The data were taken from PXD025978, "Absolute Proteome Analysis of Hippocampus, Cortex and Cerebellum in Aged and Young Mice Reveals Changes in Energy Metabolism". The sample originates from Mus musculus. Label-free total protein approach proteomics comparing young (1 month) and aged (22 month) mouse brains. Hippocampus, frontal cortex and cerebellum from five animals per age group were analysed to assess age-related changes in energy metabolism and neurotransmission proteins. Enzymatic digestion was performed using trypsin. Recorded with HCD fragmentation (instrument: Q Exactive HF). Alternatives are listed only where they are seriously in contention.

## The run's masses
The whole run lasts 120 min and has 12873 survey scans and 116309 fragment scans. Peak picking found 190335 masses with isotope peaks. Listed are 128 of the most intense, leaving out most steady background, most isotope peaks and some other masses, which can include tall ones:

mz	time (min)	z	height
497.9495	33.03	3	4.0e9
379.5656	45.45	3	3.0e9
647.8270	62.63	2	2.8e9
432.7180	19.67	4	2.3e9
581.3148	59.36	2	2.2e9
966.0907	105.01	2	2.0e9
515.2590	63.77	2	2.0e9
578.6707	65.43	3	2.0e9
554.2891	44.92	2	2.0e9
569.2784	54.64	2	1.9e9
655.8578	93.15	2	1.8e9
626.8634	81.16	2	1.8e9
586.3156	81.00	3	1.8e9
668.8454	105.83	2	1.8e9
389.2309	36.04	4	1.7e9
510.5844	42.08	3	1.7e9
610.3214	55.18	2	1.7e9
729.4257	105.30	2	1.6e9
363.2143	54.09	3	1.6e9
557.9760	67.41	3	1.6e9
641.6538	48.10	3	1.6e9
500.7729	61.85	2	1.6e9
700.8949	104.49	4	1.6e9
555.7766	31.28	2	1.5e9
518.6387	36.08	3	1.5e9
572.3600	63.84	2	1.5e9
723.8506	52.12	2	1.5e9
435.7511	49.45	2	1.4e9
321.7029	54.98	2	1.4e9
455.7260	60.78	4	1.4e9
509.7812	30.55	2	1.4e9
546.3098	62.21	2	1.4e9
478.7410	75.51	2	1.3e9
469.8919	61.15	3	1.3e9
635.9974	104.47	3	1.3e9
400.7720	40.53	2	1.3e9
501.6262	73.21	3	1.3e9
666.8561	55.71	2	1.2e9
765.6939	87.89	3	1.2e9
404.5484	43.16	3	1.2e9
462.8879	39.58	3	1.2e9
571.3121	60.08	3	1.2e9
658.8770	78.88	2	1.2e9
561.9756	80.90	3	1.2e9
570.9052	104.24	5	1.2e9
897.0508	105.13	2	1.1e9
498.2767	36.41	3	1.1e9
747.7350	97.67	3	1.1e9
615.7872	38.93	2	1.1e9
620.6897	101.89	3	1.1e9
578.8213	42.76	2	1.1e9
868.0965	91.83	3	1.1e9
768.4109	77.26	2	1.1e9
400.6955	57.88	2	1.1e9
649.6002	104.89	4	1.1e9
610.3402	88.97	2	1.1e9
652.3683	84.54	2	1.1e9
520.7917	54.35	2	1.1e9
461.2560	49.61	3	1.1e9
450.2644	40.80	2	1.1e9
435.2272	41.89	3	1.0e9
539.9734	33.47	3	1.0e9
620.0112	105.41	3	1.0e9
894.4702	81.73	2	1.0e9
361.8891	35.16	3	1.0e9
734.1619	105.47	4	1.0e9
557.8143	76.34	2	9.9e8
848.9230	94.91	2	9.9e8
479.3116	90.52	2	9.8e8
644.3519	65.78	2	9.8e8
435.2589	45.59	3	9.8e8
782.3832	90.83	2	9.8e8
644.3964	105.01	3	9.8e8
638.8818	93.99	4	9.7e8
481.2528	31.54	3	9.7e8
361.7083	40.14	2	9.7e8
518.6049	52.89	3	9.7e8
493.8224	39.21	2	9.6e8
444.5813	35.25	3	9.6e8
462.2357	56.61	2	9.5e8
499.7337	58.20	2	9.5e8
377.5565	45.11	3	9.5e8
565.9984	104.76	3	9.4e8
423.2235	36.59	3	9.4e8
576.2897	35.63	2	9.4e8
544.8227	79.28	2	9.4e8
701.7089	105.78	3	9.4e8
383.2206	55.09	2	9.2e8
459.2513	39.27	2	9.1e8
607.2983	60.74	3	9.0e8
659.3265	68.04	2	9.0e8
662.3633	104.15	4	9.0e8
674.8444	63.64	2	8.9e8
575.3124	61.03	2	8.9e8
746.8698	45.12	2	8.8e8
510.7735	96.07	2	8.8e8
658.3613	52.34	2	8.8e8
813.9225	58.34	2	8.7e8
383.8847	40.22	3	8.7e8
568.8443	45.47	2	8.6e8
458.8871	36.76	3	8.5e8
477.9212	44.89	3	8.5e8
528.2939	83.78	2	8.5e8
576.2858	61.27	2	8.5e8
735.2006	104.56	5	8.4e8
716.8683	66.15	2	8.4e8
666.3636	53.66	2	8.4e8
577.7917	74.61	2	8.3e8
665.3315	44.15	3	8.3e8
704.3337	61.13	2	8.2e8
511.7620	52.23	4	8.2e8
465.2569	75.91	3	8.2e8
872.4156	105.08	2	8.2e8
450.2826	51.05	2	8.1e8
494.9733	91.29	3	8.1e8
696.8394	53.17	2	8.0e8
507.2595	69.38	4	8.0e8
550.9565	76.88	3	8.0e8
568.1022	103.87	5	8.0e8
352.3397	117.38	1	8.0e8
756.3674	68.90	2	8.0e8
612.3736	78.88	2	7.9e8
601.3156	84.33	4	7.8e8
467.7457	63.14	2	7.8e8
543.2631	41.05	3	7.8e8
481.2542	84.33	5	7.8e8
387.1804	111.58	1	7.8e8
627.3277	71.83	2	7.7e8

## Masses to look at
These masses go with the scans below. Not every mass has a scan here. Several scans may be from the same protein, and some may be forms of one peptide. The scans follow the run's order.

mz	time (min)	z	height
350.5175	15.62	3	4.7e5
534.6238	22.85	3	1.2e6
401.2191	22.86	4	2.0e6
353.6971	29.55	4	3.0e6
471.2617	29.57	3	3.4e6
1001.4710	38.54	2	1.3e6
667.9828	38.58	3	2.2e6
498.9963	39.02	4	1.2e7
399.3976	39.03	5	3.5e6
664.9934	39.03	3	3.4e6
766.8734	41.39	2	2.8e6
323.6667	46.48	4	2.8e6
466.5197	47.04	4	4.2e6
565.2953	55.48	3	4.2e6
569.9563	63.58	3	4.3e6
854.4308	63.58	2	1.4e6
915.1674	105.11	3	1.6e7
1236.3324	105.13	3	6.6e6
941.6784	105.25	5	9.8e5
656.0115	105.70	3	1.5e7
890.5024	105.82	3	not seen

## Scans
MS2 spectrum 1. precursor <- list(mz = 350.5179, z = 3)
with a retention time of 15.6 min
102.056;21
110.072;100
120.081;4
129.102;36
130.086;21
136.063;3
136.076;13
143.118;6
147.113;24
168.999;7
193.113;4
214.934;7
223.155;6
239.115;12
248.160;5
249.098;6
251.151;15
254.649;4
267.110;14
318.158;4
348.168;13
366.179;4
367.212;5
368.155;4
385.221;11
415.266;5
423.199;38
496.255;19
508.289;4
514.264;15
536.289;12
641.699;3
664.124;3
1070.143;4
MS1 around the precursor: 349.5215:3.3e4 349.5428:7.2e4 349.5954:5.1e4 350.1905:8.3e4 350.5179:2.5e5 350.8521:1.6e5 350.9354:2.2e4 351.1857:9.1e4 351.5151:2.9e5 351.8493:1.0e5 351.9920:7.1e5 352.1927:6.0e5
Ranked matches: {"HLDGIEHTK": "99%"}
From: PALM2-AKAP2 fusion protein (Pakap, O54931)
Matched peaks: immonium H at 110.072, b4 at 423.199, y1-H2O at 129.102, y1 at 147.113, immonium E at 102.056, y1-NH3 at 130.086, y4-H2O at 496.255, b2 at 251.151, y4 at 514.264, EH internal at 267.110, b3-H2O at 348.168, b5 at 536.289, HT internal at 239.115, y3 at 385.221, EH-H2O internal at 249.098, a2 at 223.155, y2 at 248.160, y3-H2O at 367.212, b3 at 366.179, EHT internal at 368.155, y3²⁺ at 193.113, a5 at 508.289

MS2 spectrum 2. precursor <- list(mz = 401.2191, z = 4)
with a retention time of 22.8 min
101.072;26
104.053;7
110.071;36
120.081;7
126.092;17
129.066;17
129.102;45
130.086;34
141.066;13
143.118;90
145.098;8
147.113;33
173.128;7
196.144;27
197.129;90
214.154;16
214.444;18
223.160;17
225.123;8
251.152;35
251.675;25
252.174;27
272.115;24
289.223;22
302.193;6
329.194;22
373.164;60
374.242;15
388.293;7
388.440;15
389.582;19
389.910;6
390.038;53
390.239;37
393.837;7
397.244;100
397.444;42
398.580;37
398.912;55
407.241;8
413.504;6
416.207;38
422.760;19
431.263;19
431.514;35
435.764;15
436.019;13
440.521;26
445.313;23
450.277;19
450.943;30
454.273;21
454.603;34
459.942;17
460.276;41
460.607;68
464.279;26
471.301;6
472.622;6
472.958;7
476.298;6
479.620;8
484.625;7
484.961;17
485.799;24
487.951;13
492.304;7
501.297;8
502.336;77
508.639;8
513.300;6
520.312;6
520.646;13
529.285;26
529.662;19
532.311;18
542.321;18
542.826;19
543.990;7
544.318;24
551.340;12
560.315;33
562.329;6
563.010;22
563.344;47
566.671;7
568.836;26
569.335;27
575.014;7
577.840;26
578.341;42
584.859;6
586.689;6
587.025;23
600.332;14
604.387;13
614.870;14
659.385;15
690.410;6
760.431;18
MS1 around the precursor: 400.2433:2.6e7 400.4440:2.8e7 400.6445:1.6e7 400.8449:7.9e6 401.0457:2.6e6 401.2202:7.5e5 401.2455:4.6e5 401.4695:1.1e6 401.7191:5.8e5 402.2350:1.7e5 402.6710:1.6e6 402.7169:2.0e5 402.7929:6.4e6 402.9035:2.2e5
Ranked matches: {"MRQLANQTVGRAEK": "90%"}
From: Rho GTPase-activating protein 44 (Arhgap44, Q5SSM3)
Matched peaks: y1-H2O at 129.102, b3 at 416.207, y1-NH3 at 130.086, y5 at 560.315, y1 at 147.113, immonium Q at 101.072, y7 at 760.431, y6 at 659.385, b5 at 600.332, immonium M at 104.053

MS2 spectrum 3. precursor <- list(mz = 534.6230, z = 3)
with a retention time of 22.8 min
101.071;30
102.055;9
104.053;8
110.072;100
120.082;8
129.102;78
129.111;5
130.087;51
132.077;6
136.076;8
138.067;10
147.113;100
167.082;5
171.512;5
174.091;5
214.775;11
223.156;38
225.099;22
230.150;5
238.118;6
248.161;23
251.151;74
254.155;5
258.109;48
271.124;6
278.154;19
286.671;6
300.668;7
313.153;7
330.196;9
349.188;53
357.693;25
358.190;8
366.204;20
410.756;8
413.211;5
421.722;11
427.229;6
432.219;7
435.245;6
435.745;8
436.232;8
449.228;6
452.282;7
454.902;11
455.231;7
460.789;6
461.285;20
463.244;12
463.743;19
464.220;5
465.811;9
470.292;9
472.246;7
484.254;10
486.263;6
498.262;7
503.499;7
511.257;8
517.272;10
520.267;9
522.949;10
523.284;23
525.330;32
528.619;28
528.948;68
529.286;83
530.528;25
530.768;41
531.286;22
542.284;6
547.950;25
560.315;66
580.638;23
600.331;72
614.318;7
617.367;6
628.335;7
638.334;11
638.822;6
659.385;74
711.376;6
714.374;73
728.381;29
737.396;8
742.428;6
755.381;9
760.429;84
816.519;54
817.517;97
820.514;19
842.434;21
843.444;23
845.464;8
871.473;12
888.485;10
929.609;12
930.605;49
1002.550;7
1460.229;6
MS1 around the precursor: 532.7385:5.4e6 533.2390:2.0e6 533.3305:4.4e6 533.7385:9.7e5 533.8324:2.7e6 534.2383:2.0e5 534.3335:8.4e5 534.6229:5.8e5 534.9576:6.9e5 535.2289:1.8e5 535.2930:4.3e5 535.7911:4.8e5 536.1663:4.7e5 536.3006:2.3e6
Same neutral mass as scan 2, at another charge and at about the same time. Shared peaks include that scan's b5, y1, y5, y6 and y7.
Ranked matches: {"MRQLANQTVGRAEK": "99%"}
From: Rho GTPase-activating protein 44 (Arhgap44, Q5SSM3)
Matched peaks: y1 at 147.113, y7 at 760.429, b4 at 529.286, y1-H2O at 129.102, y6 at 659.385, b6 at 714.374, b5 at 600.331, precursor-NH3³⁺ at 528.948, y5 at 560.315, y1-NH3 at 130.087, immonium Q at 101.071, b13²⁺ at 728.381, precursor-H2O³⁺ at 528.619, b6²⁺ at 357.693, b7 at 842.434, y8-NH3 at 871.473, b8-H2O²⁺ at 463.244, b7²⁺ at 421.722, y8 at 888.485, immonium E at 102.055, y6²⁺ at 330.196, y8-H2O²⁺ at 435.745, y8-NH3²⁺ at 436.232, immonium M at 104.053, b11²⁺ at 628.335, b8²⁺ at 472.246, y9 at 1002.550, b5²⁺ at 300.668, b2-NH3 at 271.124, QLAN internal at 427.229, y4-NH3 at 486.263, y7-H2O at 742.428, b7-NH3²⁺ at 413.211

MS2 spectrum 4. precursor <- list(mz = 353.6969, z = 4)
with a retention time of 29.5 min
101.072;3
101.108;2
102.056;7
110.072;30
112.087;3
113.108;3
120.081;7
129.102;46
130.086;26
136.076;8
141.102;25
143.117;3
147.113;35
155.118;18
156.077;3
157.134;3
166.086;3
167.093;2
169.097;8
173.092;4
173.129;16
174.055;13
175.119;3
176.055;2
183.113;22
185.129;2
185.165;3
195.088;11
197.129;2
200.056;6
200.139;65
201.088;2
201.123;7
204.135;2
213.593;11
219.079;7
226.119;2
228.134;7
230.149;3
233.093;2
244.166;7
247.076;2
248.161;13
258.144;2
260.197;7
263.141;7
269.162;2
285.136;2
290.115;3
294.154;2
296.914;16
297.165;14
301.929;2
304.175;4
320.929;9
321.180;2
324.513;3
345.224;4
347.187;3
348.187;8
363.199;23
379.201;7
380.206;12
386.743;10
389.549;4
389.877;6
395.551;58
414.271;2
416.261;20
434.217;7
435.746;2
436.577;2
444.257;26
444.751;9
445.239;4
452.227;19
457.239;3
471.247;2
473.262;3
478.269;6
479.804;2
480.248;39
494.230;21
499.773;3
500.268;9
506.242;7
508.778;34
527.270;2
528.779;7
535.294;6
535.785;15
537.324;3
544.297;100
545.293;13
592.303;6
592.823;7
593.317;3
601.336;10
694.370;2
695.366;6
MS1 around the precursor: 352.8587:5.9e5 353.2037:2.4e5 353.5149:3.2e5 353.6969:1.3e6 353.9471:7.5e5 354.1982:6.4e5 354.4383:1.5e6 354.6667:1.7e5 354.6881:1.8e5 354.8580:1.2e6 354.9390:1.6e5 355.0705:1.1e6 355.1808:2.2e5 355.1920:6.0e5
Ranked matches: {"NLPAEDRALREK": "99%"}
From: PALM2-AKAP2 fusion protein (Pakap, O54931)
Matched peaks: y9²⁺ at 544.297, a2 at 200.139, y10³⁺ at 395.551, y1-H2O at 129.102, y1 at 147.113, y8²⁺ at 508.778, y7²⁺ at 444.257, y1-NH3 at 130.086, PA-CO internal at 141.102, y9³⁺ at 363.199, y10⁴⁺ at 296.914, y9-NH3²⁺ at 535.785, y10⁴⁺ iso1 at 297.165, y6²⁺ at 386.743, y8-NH3²⁺ at 500.268, PA internal at 169.097, b2 at 228.134, b8²⁺ at 434.217, immonium E at 102.056, b4-NH3 at 379.201, y10²⁺ at 592.823, y9-H2O²⁺ at 535.294, AE-CO internal at 173.092, immonium R-NH3 at 112.087, y8-H2O²⁺ at 499.773, AL-CO internal at 157.134, AE internal at 201.088, y7-NH3²⁺ at 435.746, y2-H2O at 258.144, AL internal at 185.129, immonium K at 101.108

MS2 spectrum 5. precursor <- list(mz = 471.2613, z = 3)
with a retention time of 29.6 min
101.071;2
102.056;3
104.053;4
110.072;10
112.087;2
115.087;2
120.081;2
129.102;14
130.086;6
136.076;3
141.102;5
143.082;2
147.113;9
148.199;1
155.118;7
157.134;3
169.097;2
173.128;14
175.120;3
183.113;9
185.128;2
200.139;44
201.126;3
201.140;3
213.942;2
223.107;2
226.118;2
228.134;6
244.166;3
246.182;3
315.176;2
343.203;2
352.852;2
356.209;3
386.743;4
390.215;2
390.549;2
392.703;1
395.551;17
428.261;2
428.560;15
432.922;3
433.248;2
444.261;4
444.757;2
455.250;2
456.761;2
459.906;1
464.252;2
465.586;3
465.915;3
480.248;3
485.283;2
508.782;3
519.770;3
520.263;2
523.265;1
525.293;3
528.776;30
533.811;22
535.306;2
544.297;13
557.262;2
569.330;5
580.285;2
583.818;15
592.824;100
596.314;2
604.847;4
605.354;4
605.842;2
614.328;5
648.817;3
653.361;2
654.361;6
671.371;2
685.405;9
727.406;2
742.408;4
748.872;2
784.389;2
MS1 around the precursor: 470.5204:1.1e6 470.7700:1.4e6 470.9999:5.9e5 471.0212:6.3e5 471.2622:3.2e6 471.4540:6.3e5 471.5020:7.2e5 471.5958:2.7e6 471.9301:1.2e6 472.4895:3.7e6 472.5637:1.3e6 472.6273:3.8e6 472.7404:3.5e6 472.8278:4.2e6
Same neutral mass as scan 4, in a different charge state and at about the same time. Recurring here: that scan's b2, y1, y6²⁺, y7²⁺, y8²⁺, y9²⁺, y10²⁺ and y10³⁺.
Ranked matches: {"NLPAEDRALREK": "99%"}
From: PALM2-AKAP2 fusion protein (Pakap, O54931)
Matched peaks: y10²⁺ at 592.824, a2 at 200.139, y10³⁺ at 395.551, y10-H2O²⁺ at 583.818, y1-H2O at 129.102, y9²⁺ at 544.297, y1 at 147.113, b2 at 228.134, y1-NH3 at 130.086, PA-CO internal at 141.102, y7²⁺ at 444.261, y6²⁺ at 386.743, precursor-NH3³⁺ at 465.586, y8²⁺ at 508.782, AL-CO internal at 157.134, immonium E at 102.056, y11³⁺ at 433.248, AL internal at 185.128, immonium R-NH3 at 112.087, PA internal at 169.097

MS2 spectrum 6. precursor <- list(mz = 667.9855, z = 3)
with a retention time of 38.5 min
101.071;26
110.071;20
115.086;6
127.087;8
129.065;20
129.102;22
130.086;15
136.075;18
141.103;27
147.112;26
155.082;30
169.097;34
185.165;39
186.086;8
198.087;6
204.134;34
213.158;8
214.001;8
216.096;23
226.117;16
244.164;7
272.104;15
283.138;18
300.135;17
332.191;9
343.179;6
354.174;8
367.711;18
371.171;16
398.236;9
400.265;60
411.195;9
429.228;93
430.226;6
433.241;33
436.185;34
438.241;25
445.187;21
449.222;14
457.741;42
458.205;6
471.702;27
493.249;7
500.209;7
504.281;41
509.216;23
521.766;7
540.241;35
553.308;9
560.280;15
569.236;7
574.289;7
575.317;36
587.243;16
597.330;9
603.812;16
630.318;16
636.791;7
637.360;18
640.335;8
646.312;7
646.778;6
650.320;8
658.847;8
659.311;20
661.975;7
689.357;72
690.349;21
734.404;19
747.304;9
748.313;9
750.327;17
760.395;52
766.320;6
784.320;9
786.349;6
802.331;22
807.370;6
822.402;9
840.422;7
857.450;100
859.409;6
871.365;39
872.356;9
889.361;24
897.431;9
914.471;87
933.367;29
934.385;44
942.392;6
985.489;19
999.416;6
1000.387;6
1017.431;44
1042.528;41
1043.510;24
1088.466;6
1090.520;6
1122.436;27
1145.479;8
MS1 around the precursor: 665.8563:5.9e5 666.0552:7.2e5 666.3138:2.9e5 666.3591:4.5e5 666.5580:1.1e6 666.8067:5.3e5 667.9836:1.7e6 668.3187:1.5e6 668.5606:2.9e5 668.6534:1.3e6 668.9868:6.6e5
Ranked matches: {"APCVSESQSAGAGPANAATQGK": "98%"}
From: PALM2-AKAP2 fusion protein (Pakap, O54931)
Matched peaks: y9 at 857.450, y9²⁺ at 429.228, y10 at 914.471, y7 at 689.357, y8 at 760.395, b11 at 1017.431, y10²⁺ at 457.741, y5 at 504.281, y12 at 1042.528, b9-H2O at 871.365, y6 at 575.317, y2 at 204.134, b2 at 169.097, y4 at 433.241, GP internal at 155.082, a2 at 141.103, immonium Q at 101.071, y1 at 147.112, b9 at 889.361, SQ internal at 216.096, y1-H2O at 129.102, b8 at 802.331, AG internal at 129.065, y11 at 985.489, PAN internal at 283.138, PCV internal at 300.135, b6 at 587.243, AGP internal at 226.117, b4 at 371.171, b3 at 272.104, y1-NH3 at 130.086, y10-NH3²⁺ at 449.222, y3 at 332.191, b8-H2O at 784.320, y10-NH3 at 897.431, b9-NH3 at 872.356, b13 at 1145.479, AN internal at 186.086, PANA internal at 354.174, GP-CO internal at 127.087, precursor-H2O³⁺ at 661.975, y12²⁺ at 521.766, y11²⁺ at 493.249, y9-NH3 at 840.422, b6-H2O at 569.236, a4 at 343.179, SQ-H2O internal at 198.087, b10-H2O at 942.392, b12 at 1088.466, b11-NH3 at 1000.387, b11-H2O at 999.416, y18-H2O²⁺ at 807.370, b5 at 458.205

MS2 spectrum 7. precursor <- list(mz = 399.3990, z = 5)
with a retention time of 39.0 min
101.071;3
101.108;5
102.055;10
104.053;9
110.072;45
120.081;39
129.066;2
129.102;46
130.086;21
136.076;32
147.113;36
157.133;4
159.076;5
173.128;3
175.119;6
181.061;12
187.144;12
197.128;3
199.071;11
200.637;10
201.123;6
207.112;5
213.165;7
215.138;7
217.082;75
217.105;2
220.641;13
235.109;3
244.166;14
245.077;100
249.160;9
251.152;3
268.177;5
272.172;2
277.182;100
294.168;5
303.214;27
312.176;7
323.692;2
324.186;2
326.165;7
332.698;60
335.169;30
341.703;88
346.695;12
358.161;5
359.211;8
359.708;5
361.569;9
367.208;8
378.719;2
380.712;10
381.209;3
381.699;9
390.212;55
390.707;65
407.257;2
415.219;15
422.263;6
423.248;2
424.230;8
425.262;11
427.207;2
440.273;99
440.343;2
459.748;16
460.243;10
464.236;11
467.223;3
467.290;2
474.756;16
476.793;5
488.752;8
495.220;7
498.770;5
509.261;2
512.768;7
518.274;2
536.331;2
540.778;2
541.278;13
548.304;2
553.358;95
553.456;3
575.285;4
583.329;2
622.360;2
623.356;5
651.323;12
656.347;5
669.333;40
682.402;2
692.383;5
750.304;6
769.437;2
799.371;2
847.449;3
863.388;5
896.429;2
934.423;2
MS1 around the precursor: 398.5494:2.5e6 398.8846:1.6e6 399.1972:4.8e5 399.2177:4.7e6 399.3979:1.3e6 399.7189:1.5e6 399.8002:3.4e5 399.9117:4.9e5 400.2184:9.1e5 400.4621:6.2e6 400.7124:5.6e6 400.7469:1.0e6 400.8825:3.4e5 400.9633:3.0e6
Ranked matches: {"TIEEQLDEEHLESHRK": "99%"}
From: PALM2-AKAP2 fusion protein (Pakap, O54931)
Matched peaks: y3 at 440.273, y1-H2O at 129.102, immonium H at 110.072, y1 at 147.113, y2 at 303.214, y1-NH3 at 130.086, y3²⁺ at 220.641, a2 at 187.144, immonium E at 102.055, b2 at 215.138, y3-H2O at 422.263, immonium K at 101.108, y5 at 656.347, b2-H2O at 197.128, immonium Q at 101.071, y10³⁺ at 427.207, y3-NH3 at 423.248, y8-H2O²⁺ at 509.261, y8²⁺ at 518.274, y6 at 769.437

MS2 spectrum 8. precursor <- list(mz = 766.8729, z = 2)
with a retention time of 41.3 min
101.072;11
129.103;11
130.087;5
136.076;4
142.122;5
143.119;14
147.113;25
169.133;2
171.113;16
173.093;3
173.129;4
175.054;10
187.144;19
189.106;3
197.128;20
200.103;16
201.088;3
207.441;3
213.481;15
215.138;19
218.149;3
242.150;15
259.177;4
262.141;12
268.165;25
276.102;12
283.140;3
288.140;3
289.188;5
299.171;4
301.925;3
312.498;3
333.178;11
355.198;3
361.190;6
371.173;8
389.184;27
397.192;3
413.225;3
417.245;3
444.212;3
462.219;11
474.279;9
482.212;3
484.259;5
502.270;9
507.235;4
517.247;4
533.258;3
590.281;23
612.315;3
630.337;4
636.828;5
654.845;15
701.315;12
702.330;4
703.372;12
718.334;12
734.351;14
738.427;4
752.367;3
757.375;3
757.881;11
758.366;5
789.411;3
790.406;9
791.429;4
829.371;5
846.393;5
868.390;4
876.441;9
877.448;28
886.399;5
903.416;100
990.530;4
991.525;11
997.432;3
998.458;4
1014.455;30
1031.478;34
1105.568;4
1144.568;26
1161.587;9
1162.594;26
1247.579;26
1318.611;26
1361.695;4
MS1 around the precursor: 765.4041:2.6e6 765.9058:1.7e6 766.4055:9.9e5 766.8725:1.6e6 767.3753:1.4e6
Ranked matches: {"LTACLQGQQGAEADK": "99%"}
From: Rho GTPase-activating protein 44 (Arhgap44, Q5SSM3)
Matched peaks: y9 at 903.416, y10 at 1031.478, y10-NH3 at 1014.455, b4 at 389.184, y11 at 1144.568, y13 at 1318.611, y12 at 1247.579, y1 at 147.113, b3-H2O at 268.165, y6 at 590.281, b2-H2O at 197.128, b2 at 215.138, a2 at 187.144, y7 at 718.334, y2 at 262.141, TAC internal at 276.102, y7-NH3 at 701.315, precursor-H2O²⁺ at 757.881, immonium Q at 101.072, y4 at 462.219, y1-H2O at 129.103, y3 at 333.178, AC internal at 175.054, a5 at 474.279, b5 at 502.270, b4-H2O at 371.173, a4 at 361.190, y8 at 846.393, b5-H2O at 484.259, y9-NH3 at 886.399, precursor-NH3²⁺ at 758.366, y1-NH3 at 130.087, y8-NH3 at 829.371, b6 at 630.337, y10-H2O²⁺ at 507.235, LQG internal at 299.171, TA internal at 173.093, y5 at 533.258, b6-H2O at 612.315, ACL internal at 288.140, y4-H2O at 444.212, AE internal at 201.088
Likely also present: AVAQGNLSSADVQAAK (2+, m/z 765.40): b2 at 171.113, y2 at 218.149, b3 at 242.150, y3 at 289.188, y4 at 417.245, y8 at 789.411, y9 at 876.441

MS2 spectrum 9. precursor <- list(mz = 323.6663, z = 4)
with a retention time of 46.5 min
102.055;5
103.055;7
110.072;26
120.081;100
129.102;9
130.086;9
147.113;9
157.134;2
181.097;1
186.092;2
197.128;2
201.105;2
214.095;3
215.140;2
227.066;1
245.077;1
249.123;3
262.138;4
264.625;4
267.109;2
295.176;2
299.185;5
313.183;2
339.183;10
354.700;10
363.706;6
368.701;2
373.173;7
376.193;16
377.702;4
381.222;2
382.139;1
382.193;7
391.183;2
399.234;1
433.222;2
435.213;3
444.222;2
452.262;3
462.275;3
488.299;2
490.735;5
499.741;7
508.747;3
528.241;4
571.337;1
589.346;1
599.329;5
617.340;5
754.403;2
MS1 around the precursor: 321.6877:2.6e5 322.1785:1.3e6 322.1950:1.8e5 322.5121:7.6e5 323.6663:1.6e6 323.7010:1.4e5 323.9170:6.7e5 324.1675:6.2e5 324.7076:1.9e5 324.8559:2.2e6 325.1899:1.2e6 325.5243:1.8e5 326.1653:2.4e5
Ranked matches: {"FELRAFHEDK": "98%"}
From: PALM2-AKAP2 fusion protein (Pakap, O54931)
Matched peaks: immonium F at 120.081, immonium H at 110.072, y8³⁺ at 339.183, y1-H2O at 129.102, y1 at 147.113, y1-NH3 at 130.086, y9³⁺ at 382.193, y3-H2O at 373.173, b5 at 617.340, immonium E at 102.055, b5-H2O at 599.329, y2 at 262.138, y4 at 528.241, y4²⁺ at 264.625, a2 at 249.123, y3 at 391.183, ELR-H2O internal at 381.222, HE internal at 267.109, LRAF internal at 488.299, HED internal at 382.139, ED internal at 245.077, ED-H2O internal at 227.066, a5 at 589.346, ELR internal at 399.234

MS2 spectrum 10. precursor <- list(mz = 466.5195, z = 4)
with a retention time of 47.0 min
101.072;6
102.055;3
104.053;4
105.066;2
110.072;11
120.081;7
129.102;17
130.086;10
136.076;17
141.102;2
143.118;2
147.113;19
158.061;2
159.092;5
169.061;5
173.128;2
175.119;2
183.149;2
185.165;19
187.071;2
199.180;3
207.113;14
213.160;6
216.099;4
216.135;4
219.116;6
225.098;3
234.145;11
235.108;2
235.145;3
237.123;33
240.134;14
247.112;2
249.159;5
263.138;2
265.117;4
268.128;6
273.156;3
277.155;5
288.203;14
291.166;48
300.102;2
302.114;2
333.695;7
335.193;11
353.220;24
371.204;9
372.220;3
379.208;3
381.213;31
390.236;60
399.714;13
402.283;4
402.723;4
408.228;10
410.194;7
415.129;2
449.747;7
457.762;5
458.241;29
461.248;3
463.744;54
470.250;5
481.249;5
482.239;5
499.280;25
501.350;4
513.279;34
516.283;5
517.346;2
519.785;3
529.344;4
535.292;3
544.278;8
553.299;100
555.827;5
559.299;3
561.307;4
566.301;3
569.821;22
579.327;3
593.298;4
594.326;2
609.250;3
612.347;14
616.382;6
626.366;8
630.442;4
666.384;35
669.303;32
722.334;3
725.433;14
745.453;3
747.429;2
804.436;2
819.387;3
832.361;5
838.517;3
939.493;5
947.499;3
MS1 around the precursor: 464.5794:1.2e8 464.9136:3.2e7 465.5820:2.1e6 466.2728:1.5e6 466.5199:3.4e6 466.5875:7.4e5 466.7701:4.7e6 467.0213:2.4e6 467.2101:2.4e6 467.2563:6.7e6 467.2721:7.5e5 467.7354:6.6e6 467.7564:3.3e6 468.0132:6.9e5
Ranked matches: {"RRQLDEQVLLLQHSK": "99%"}
From: PALM2-AKAP2 fusion protein (Pakap, O54931)
Matched peaks: b7²⁺ at 463.744, b8²⁺ at 513.279, b9²⁺ at 569.821, y1 at 147.113, y1-H2O at 129.102, y6 at 725.433, y5 at 612.347, b6²⁺ at 399.714, immonium H at 110.072, y2 at 234.145, b5²⁺ at 335.193, y1-NH3 at 130.086, y3 at 371.204, b10²⁺ at 626.366, immonium Q at 101.072, y4-NH3 at 482.239, y4-H2O at 481.249, b9-NH3²⁺ at 561.307, y2-H2O at 216.135, immonium E at 102.055, y7 at 838.517, LQH internal at 379.208

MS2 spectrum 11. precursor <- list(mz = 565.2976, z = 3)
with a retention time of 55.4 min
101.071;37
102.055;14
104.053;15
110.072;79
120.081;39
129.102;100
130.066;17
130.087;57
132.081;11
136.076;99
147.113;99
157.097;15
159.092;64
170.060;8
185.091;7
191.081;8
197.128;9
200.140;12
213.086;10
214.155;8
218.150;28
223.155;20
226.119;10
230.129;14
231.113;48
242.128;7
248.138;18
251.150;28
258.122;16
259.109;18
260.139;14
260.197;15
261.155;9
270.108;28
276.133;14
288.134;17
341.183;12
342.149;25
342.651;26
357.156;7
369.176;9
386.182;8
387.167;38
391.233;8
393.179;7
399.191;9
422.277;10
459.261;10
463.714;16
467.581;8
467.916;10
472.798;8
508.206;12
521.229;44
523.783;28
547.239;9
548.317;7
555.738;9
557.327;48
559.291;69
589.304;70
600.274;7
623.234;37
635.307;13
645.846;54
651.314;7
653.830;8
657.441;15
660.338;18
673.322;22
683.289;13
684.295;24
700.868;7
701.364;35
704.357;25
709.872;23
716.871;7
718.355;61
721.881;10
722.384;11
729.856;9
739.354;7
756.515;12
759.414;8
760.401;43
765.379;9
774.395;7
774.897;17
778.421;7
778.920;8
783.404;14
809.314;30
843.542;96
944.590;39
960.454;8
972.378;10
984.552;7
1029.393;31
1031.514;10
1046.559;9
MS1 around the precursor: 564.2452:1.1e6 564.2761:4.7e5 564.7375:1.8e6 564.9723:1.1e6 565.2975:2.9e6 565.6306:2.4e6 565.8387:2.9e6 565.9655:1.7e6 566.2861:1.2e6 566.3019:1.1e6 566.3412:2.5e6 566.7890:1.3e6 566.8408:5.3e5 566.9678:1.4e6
Ranked matches: {"QFQLMENSRQTLAK": "99%"}
From: PALM2-AKAP2 fusion protein (Pakap, O54931)
Matched peaks: y1-H2O at 129.102, y1 at 147.113, y10²⁺ at 589.304, precursor-H2O³⁺ at 559.291, y1-NH3 at 130.087, y11²⁺ at 645.846, immonium F at 120.081, b3-NH3 at 387.167, a1 at 101.071, y12-NH3²⁺ at 701.364, y9²⁺ at 523.783, y2 at 218.150, y12²⁺ at 709.872, b11-H2O²⁺ at 673.322, a2 at 248.138, b2-NH3 at 259.109, y13-NH3²⁺ at 774.897, b2-H2O at 258.122, immonium M at 104.053, immonium E at 102.055, b2 at 276.133, y13²⁺ at 783.404, y2-H2O at 200.140, y8²⁺ at 459.261, b12-H2O²⁺ at 729.856, b13-H2O²⁺ at 765.379, y9 at 1046.559, b3-H2O at 386.182, y12-H2O²⁺ at 700.868

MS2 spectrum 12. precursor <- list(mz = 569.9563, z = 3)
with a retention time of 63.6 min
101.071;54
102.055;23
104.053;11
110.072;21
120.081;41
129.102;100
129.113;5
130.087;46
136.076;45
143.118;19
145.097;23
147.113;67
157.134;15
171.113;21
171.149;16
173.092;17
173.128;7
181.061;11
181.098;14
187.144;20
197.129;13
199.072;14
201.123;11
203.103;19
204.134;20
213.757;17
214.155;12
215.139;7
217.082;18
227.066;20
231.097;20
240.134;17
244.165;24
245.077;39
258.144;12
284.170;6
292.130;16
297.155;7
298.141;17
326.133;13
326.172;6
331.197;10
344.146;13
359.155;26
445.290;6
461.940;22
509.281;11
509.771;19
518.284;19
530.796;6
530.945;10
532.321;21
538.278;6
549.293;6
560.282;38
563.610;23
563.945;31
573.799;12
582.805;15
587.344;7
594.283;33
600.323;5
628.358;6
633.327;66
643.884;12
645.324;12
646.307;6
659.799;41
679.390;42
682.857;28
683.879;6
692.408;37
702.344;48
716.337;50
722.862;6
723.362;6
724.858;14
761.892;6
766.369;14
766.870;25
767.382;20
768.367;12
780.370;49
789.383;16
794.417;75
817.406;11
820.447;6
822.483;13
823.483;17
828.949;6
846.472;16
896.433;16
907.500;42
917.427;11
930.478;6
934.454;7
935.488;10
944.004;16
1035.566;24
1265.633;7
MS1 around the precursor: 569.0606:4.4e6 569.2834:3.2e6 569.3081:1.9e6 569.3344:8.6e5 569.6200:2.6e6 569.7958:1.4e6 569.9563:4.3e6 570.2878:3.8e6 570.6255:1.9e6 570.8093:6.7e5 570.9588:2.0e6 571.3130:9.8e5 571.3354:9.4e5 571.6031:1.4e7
Ranked matches: {"EDVVTEQIDFSAARK": "99%"}
From: PALM2-AKAP2 fusion protein (Pakap, O54931)
Matched peaks: y1-H2O at 129.102, y7 at 794.417, y1 at 147.113, y11²⁺ at 633.327, immonium Q at 101.071, y1-NH3 at 130.087, y6 at 679.390, y8 at 907.500, immonium F at 120.081, b2 at 245.077, y12²⁺ at 682.857, TEQ internal at 359.155, y9 at 1035.566, a1 at 102.055, y5 at 532.321, b2-H2O at 227.066, y9-NH3²⁺ at 509.771, y9²⁺ at 518.284, a2 at 217.082, b8-H2O at 896.433, y10²⁺ at 582.805, b3-H2O at 326.133, b3 at 344.146, y10-H2O²⁺ at 573.799, y9-H2O²⁺ at 509.281, y6-H2O²⁺ at 331.197, y4 at 445.290, immonium R at 129.113

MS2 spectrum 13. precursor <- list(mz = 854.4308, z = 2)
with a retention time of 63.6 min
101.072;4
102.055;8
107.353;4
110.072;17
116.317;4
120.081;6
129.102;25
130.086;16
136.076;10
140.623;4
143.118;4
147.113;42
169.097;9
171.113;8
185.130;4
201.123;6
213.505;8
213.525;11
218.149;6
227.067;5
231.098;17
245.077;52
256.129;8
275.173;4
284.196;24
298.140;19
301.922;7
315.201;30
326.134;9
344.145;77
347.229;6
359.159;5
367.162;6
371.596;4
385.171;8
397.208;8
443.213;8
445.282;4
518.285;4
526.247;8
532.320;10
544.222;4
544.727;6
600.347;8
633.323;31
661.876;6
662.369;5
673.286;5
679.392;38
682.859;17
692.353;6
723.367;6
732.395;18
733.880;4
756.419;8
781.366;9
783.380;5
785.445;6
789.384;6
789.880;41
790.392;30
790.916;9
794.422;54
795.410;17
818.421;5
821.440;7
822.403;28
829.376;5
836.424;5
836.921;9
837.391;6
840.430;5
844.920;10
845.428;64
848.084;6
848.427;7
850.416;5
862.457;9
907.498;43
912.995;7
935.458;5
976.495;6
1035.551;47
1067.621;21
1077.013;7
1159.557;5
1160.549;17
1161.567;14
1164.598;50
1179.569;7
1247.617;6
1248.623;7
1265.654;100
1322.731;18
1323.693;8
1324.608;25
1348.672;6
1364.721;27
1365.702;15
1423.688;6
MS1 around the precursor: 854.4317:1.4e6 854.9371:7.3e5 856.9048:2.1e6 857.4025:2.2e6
Same neutral mass as scan 12, in a different charge state and at about the same time. The peaks in common include that scan's y5, y6, y7, y8, y9, y9²⁺, y11²⁺ and y12²⁺.
Ranked matches: {"EDVVTEQIDFSAARK": "98%"}
From: PALM2-AKAP2 fusion protein (Pakap, O54931)
Matched peaks: y11 at 1265.654, b3 at 344.145, precursor-H2O²⁺ at 845.428, y7 at 794.422, b2 at 245.077, y10 at 1164.598, y9 at 1035.551, y8 at 907.498, y1 at 147.113, y6 at 679.392, y11²⁺ at 633.323, y12 at 1364.721, y1-H2O at 129.102, y13²⁺ at 732.395, TE internal at 231.098, y12²⁺ at 682.859, y1-NH3 at 130.086, y5 at 532.320, b3-H2O at 326.134, b14²⁺ at 781.366, b4 at 443.213, b5-H2O at 526.247, a1 at 102.055, y11-NH3 at 1248.623, y11-H2O at 1247.617, immonium F at 120.081, VT internal at 201.123, b2-H2O at 227.067, y6-NH3 at 662.369, y9²⁺ at 518.285, immonium Q at 101.072, y4 at 445.282

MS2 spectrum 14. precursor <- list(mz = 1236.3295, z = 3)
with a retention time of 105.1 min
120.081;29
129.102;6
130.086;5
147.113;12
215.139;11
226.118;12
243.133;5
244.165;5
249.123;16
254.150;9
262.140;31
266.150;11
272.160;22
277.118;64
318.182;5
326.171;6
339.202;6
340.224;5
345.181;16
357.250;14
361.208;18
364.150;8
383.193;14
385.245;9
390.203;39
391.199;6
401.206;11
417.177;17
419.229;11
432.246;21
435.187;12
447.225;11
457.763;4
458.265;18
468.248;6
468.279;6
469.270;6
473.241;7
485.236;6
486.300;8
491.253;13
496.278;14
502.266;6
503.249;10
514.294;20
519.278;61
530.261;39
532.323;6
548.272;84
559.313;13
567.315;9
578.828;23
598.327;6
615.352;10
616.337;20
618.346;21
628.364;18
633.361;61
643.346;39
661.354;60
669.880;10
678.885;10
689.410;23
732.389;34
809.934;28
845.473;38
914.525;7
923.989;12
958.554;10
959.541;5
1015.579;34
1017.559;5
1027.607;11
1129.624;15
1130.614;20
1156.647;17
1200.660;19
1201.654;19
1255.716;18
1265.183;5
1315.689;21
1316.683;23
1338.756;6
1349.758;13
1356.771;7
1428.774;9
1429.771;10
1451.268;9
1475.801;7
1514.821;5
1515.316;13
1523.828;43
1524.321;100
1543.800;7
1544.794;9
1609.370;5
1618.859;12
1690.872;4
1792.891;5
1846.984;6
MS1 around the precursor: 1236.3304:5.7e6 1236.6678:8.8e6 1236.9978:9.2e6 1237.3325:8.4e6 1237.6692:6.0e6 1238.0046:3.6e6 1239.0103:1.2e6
Ranked matches: unidentified

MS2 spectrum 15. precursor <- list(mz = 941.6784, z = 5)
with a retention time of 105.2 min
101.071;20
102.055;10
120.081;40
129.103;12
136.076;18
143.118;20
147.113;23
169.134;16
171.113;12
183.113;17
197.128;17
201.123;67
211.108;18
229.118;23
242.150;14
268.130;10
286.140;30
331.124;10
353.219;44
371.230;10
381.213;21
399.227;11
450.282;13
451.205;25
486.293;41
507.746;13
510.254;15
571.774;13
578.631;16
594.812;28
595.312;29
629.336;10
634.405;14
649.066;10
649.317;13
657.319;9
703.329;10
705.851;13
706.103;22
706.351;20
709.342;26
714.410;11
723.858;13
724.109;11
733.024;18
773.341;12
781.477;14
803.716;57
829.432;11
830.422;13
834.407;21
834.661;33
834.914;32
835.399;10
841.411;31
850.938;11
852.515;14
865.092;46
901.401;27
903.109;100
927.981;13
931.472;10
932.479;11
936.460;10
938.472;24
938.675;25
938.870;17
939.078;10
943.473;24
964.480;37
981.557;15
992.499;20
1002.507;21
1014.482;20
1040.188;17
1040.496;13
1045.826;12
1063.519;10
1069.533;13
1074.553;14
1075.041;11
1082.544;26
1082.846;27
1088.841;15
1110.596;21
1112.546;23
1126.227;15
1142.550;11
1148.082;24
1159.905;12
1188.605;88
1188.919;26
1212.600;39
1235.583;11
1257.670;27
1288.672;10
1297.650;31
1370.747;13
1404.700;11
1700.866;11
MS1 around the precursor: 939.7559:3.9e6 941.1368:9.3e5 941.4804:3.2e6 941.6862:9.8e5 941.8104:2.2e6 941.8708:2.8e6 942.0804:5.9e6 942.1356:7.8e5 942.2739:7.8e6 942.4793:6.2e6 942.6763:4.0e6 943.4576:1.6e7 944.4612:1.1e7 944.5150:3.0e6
Ranked matches: unknown

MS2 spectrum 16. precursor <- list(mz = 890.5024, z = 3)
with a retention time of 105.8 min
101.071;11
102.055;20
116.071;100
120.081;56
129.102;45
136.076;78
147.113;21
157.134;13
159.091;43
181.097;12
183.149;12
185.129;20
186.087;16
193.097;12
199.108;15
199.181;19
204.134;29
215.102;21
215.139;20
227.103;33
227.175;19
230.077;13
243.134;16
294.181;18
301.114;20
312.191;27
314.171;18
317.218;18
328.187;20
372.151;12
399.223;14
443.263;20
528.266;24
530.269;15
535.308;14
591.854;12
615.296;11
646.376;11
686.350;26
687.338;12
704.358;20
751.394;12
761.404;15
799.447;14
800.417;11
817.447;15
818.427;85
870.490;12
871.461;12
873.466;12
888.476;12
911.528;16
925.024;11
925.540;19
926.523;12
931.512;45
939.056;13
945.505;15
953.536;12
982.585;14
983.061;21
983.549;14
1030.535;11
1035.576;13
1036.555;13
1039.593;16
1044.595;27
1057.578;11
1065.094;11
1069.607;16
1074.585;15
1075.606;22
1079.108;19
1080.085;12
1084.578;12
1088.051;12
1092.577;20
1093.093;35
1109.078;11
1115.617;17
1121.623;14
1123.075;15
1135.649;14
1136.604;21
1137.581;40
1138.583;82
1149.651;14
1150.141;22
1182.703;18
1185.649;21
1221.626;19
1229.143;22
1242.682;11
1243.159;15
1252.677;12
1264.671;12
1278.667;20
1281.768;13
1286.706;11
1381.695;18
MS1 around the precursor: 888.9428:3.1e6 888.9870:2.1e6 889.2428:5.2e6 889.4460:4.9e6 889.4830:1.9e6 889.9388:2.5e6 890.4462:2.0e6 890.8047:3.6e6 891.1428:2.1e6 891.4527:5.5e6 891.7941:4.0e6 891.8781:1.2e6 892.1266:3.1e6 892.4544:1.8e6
Ranked matches: {"KLPLTTLAQCLVEGSAILGDDTLLGK": "90%"}
From: Rho GTPase-activating protein 44 (Arhgap44, Q5SSM3)
Matched peaks: y8 at 818.427, y1-H2O at 129.102, y9 at 931.512, y2 at 204.134, PLT internal at 312.191, y10 at 1044.595, y14-NH3²⁺ at 686.350, y12-NH3 at 1185.649, y1 at 147.113, immonium E at 102.055, PLT-H2O internal at 294.181, b11 at 1182.703, y3 at 317.218, y11 at 1115.617, b10 at 1069.607, y7 at 761.404, LVEG internal at 399.223, b10²⁺ at 535.308, b12 at 1281.768, b18²⁺ at 926.523, b11²⁺ at 591.854, y6 at 646.376, y8-H2O at 800.417, immonium Q at 101.071

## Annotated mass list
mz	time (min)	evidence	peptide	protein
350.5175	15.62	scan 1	HLDGIEHTK	Pakap
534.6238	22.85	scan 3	MRQLANQTVGRAEK	Arhgap44
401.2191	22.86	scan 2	MRQLANQTVGRAEK	Arhgap44
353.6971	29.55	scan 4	NLPAEDRALREK	Pakap
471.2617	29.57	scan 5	NLPAEDRALREK	Pakap
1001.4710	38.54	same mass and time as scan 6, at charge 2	APCVSESQSAGAGPANAATQGK	Pakap
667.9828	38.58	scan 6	APCVSESQSAGAGPANAATQGK	Pakap
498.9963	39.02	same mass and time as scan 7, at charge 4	TIEEQLDEEHLESHRK	Pakap
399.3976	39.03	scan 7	TIEEQLDEEHLESHRK	Pakap
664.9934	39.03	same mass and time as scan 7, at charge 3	TIEEQLDEEHLESHRK	Pakap
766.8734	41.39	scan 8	LTACLQGQQGAEADK	Arhgap44
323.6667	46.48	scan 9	FELRAFHEDK	Pakap
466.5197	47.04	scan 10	RRQLDEQVLLLQHSK	Pakap
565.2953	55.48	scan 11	QFQLMENSRQTLAK	Pakap
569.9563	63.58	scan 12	EDVVTEQIDFSAARK	Pakap
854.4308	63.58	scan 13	EDVVTEQIDFSAARK	Pakap
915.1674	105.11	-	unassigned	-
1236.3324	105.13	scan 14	unassigned	-
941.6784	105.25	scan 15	unassigned	-
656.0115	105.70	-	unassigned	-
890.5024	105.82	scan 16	KLPLTTLAQCLVEGSAILGDDTLLGK	Arhgap44

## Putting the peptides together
- Scans 1, 4, 5, 6, 7, 9, 10, 11, 12 and 13: 8 peptides of PALM2-AKAP2 fusion protein (Pakap, O54931). These scans cover residues 28-42, 375-384, 445-460, 522-559, 610-631 and 859-870 of its 1089 residues.
- Scans 2, 3, 8 and 16: 3 peptides of Rho GTPase-activating protein 44 (Arhgap44, Q5SSM3). These scans cover residues 8-21, 50-64 and 68-93 of its 814 residues.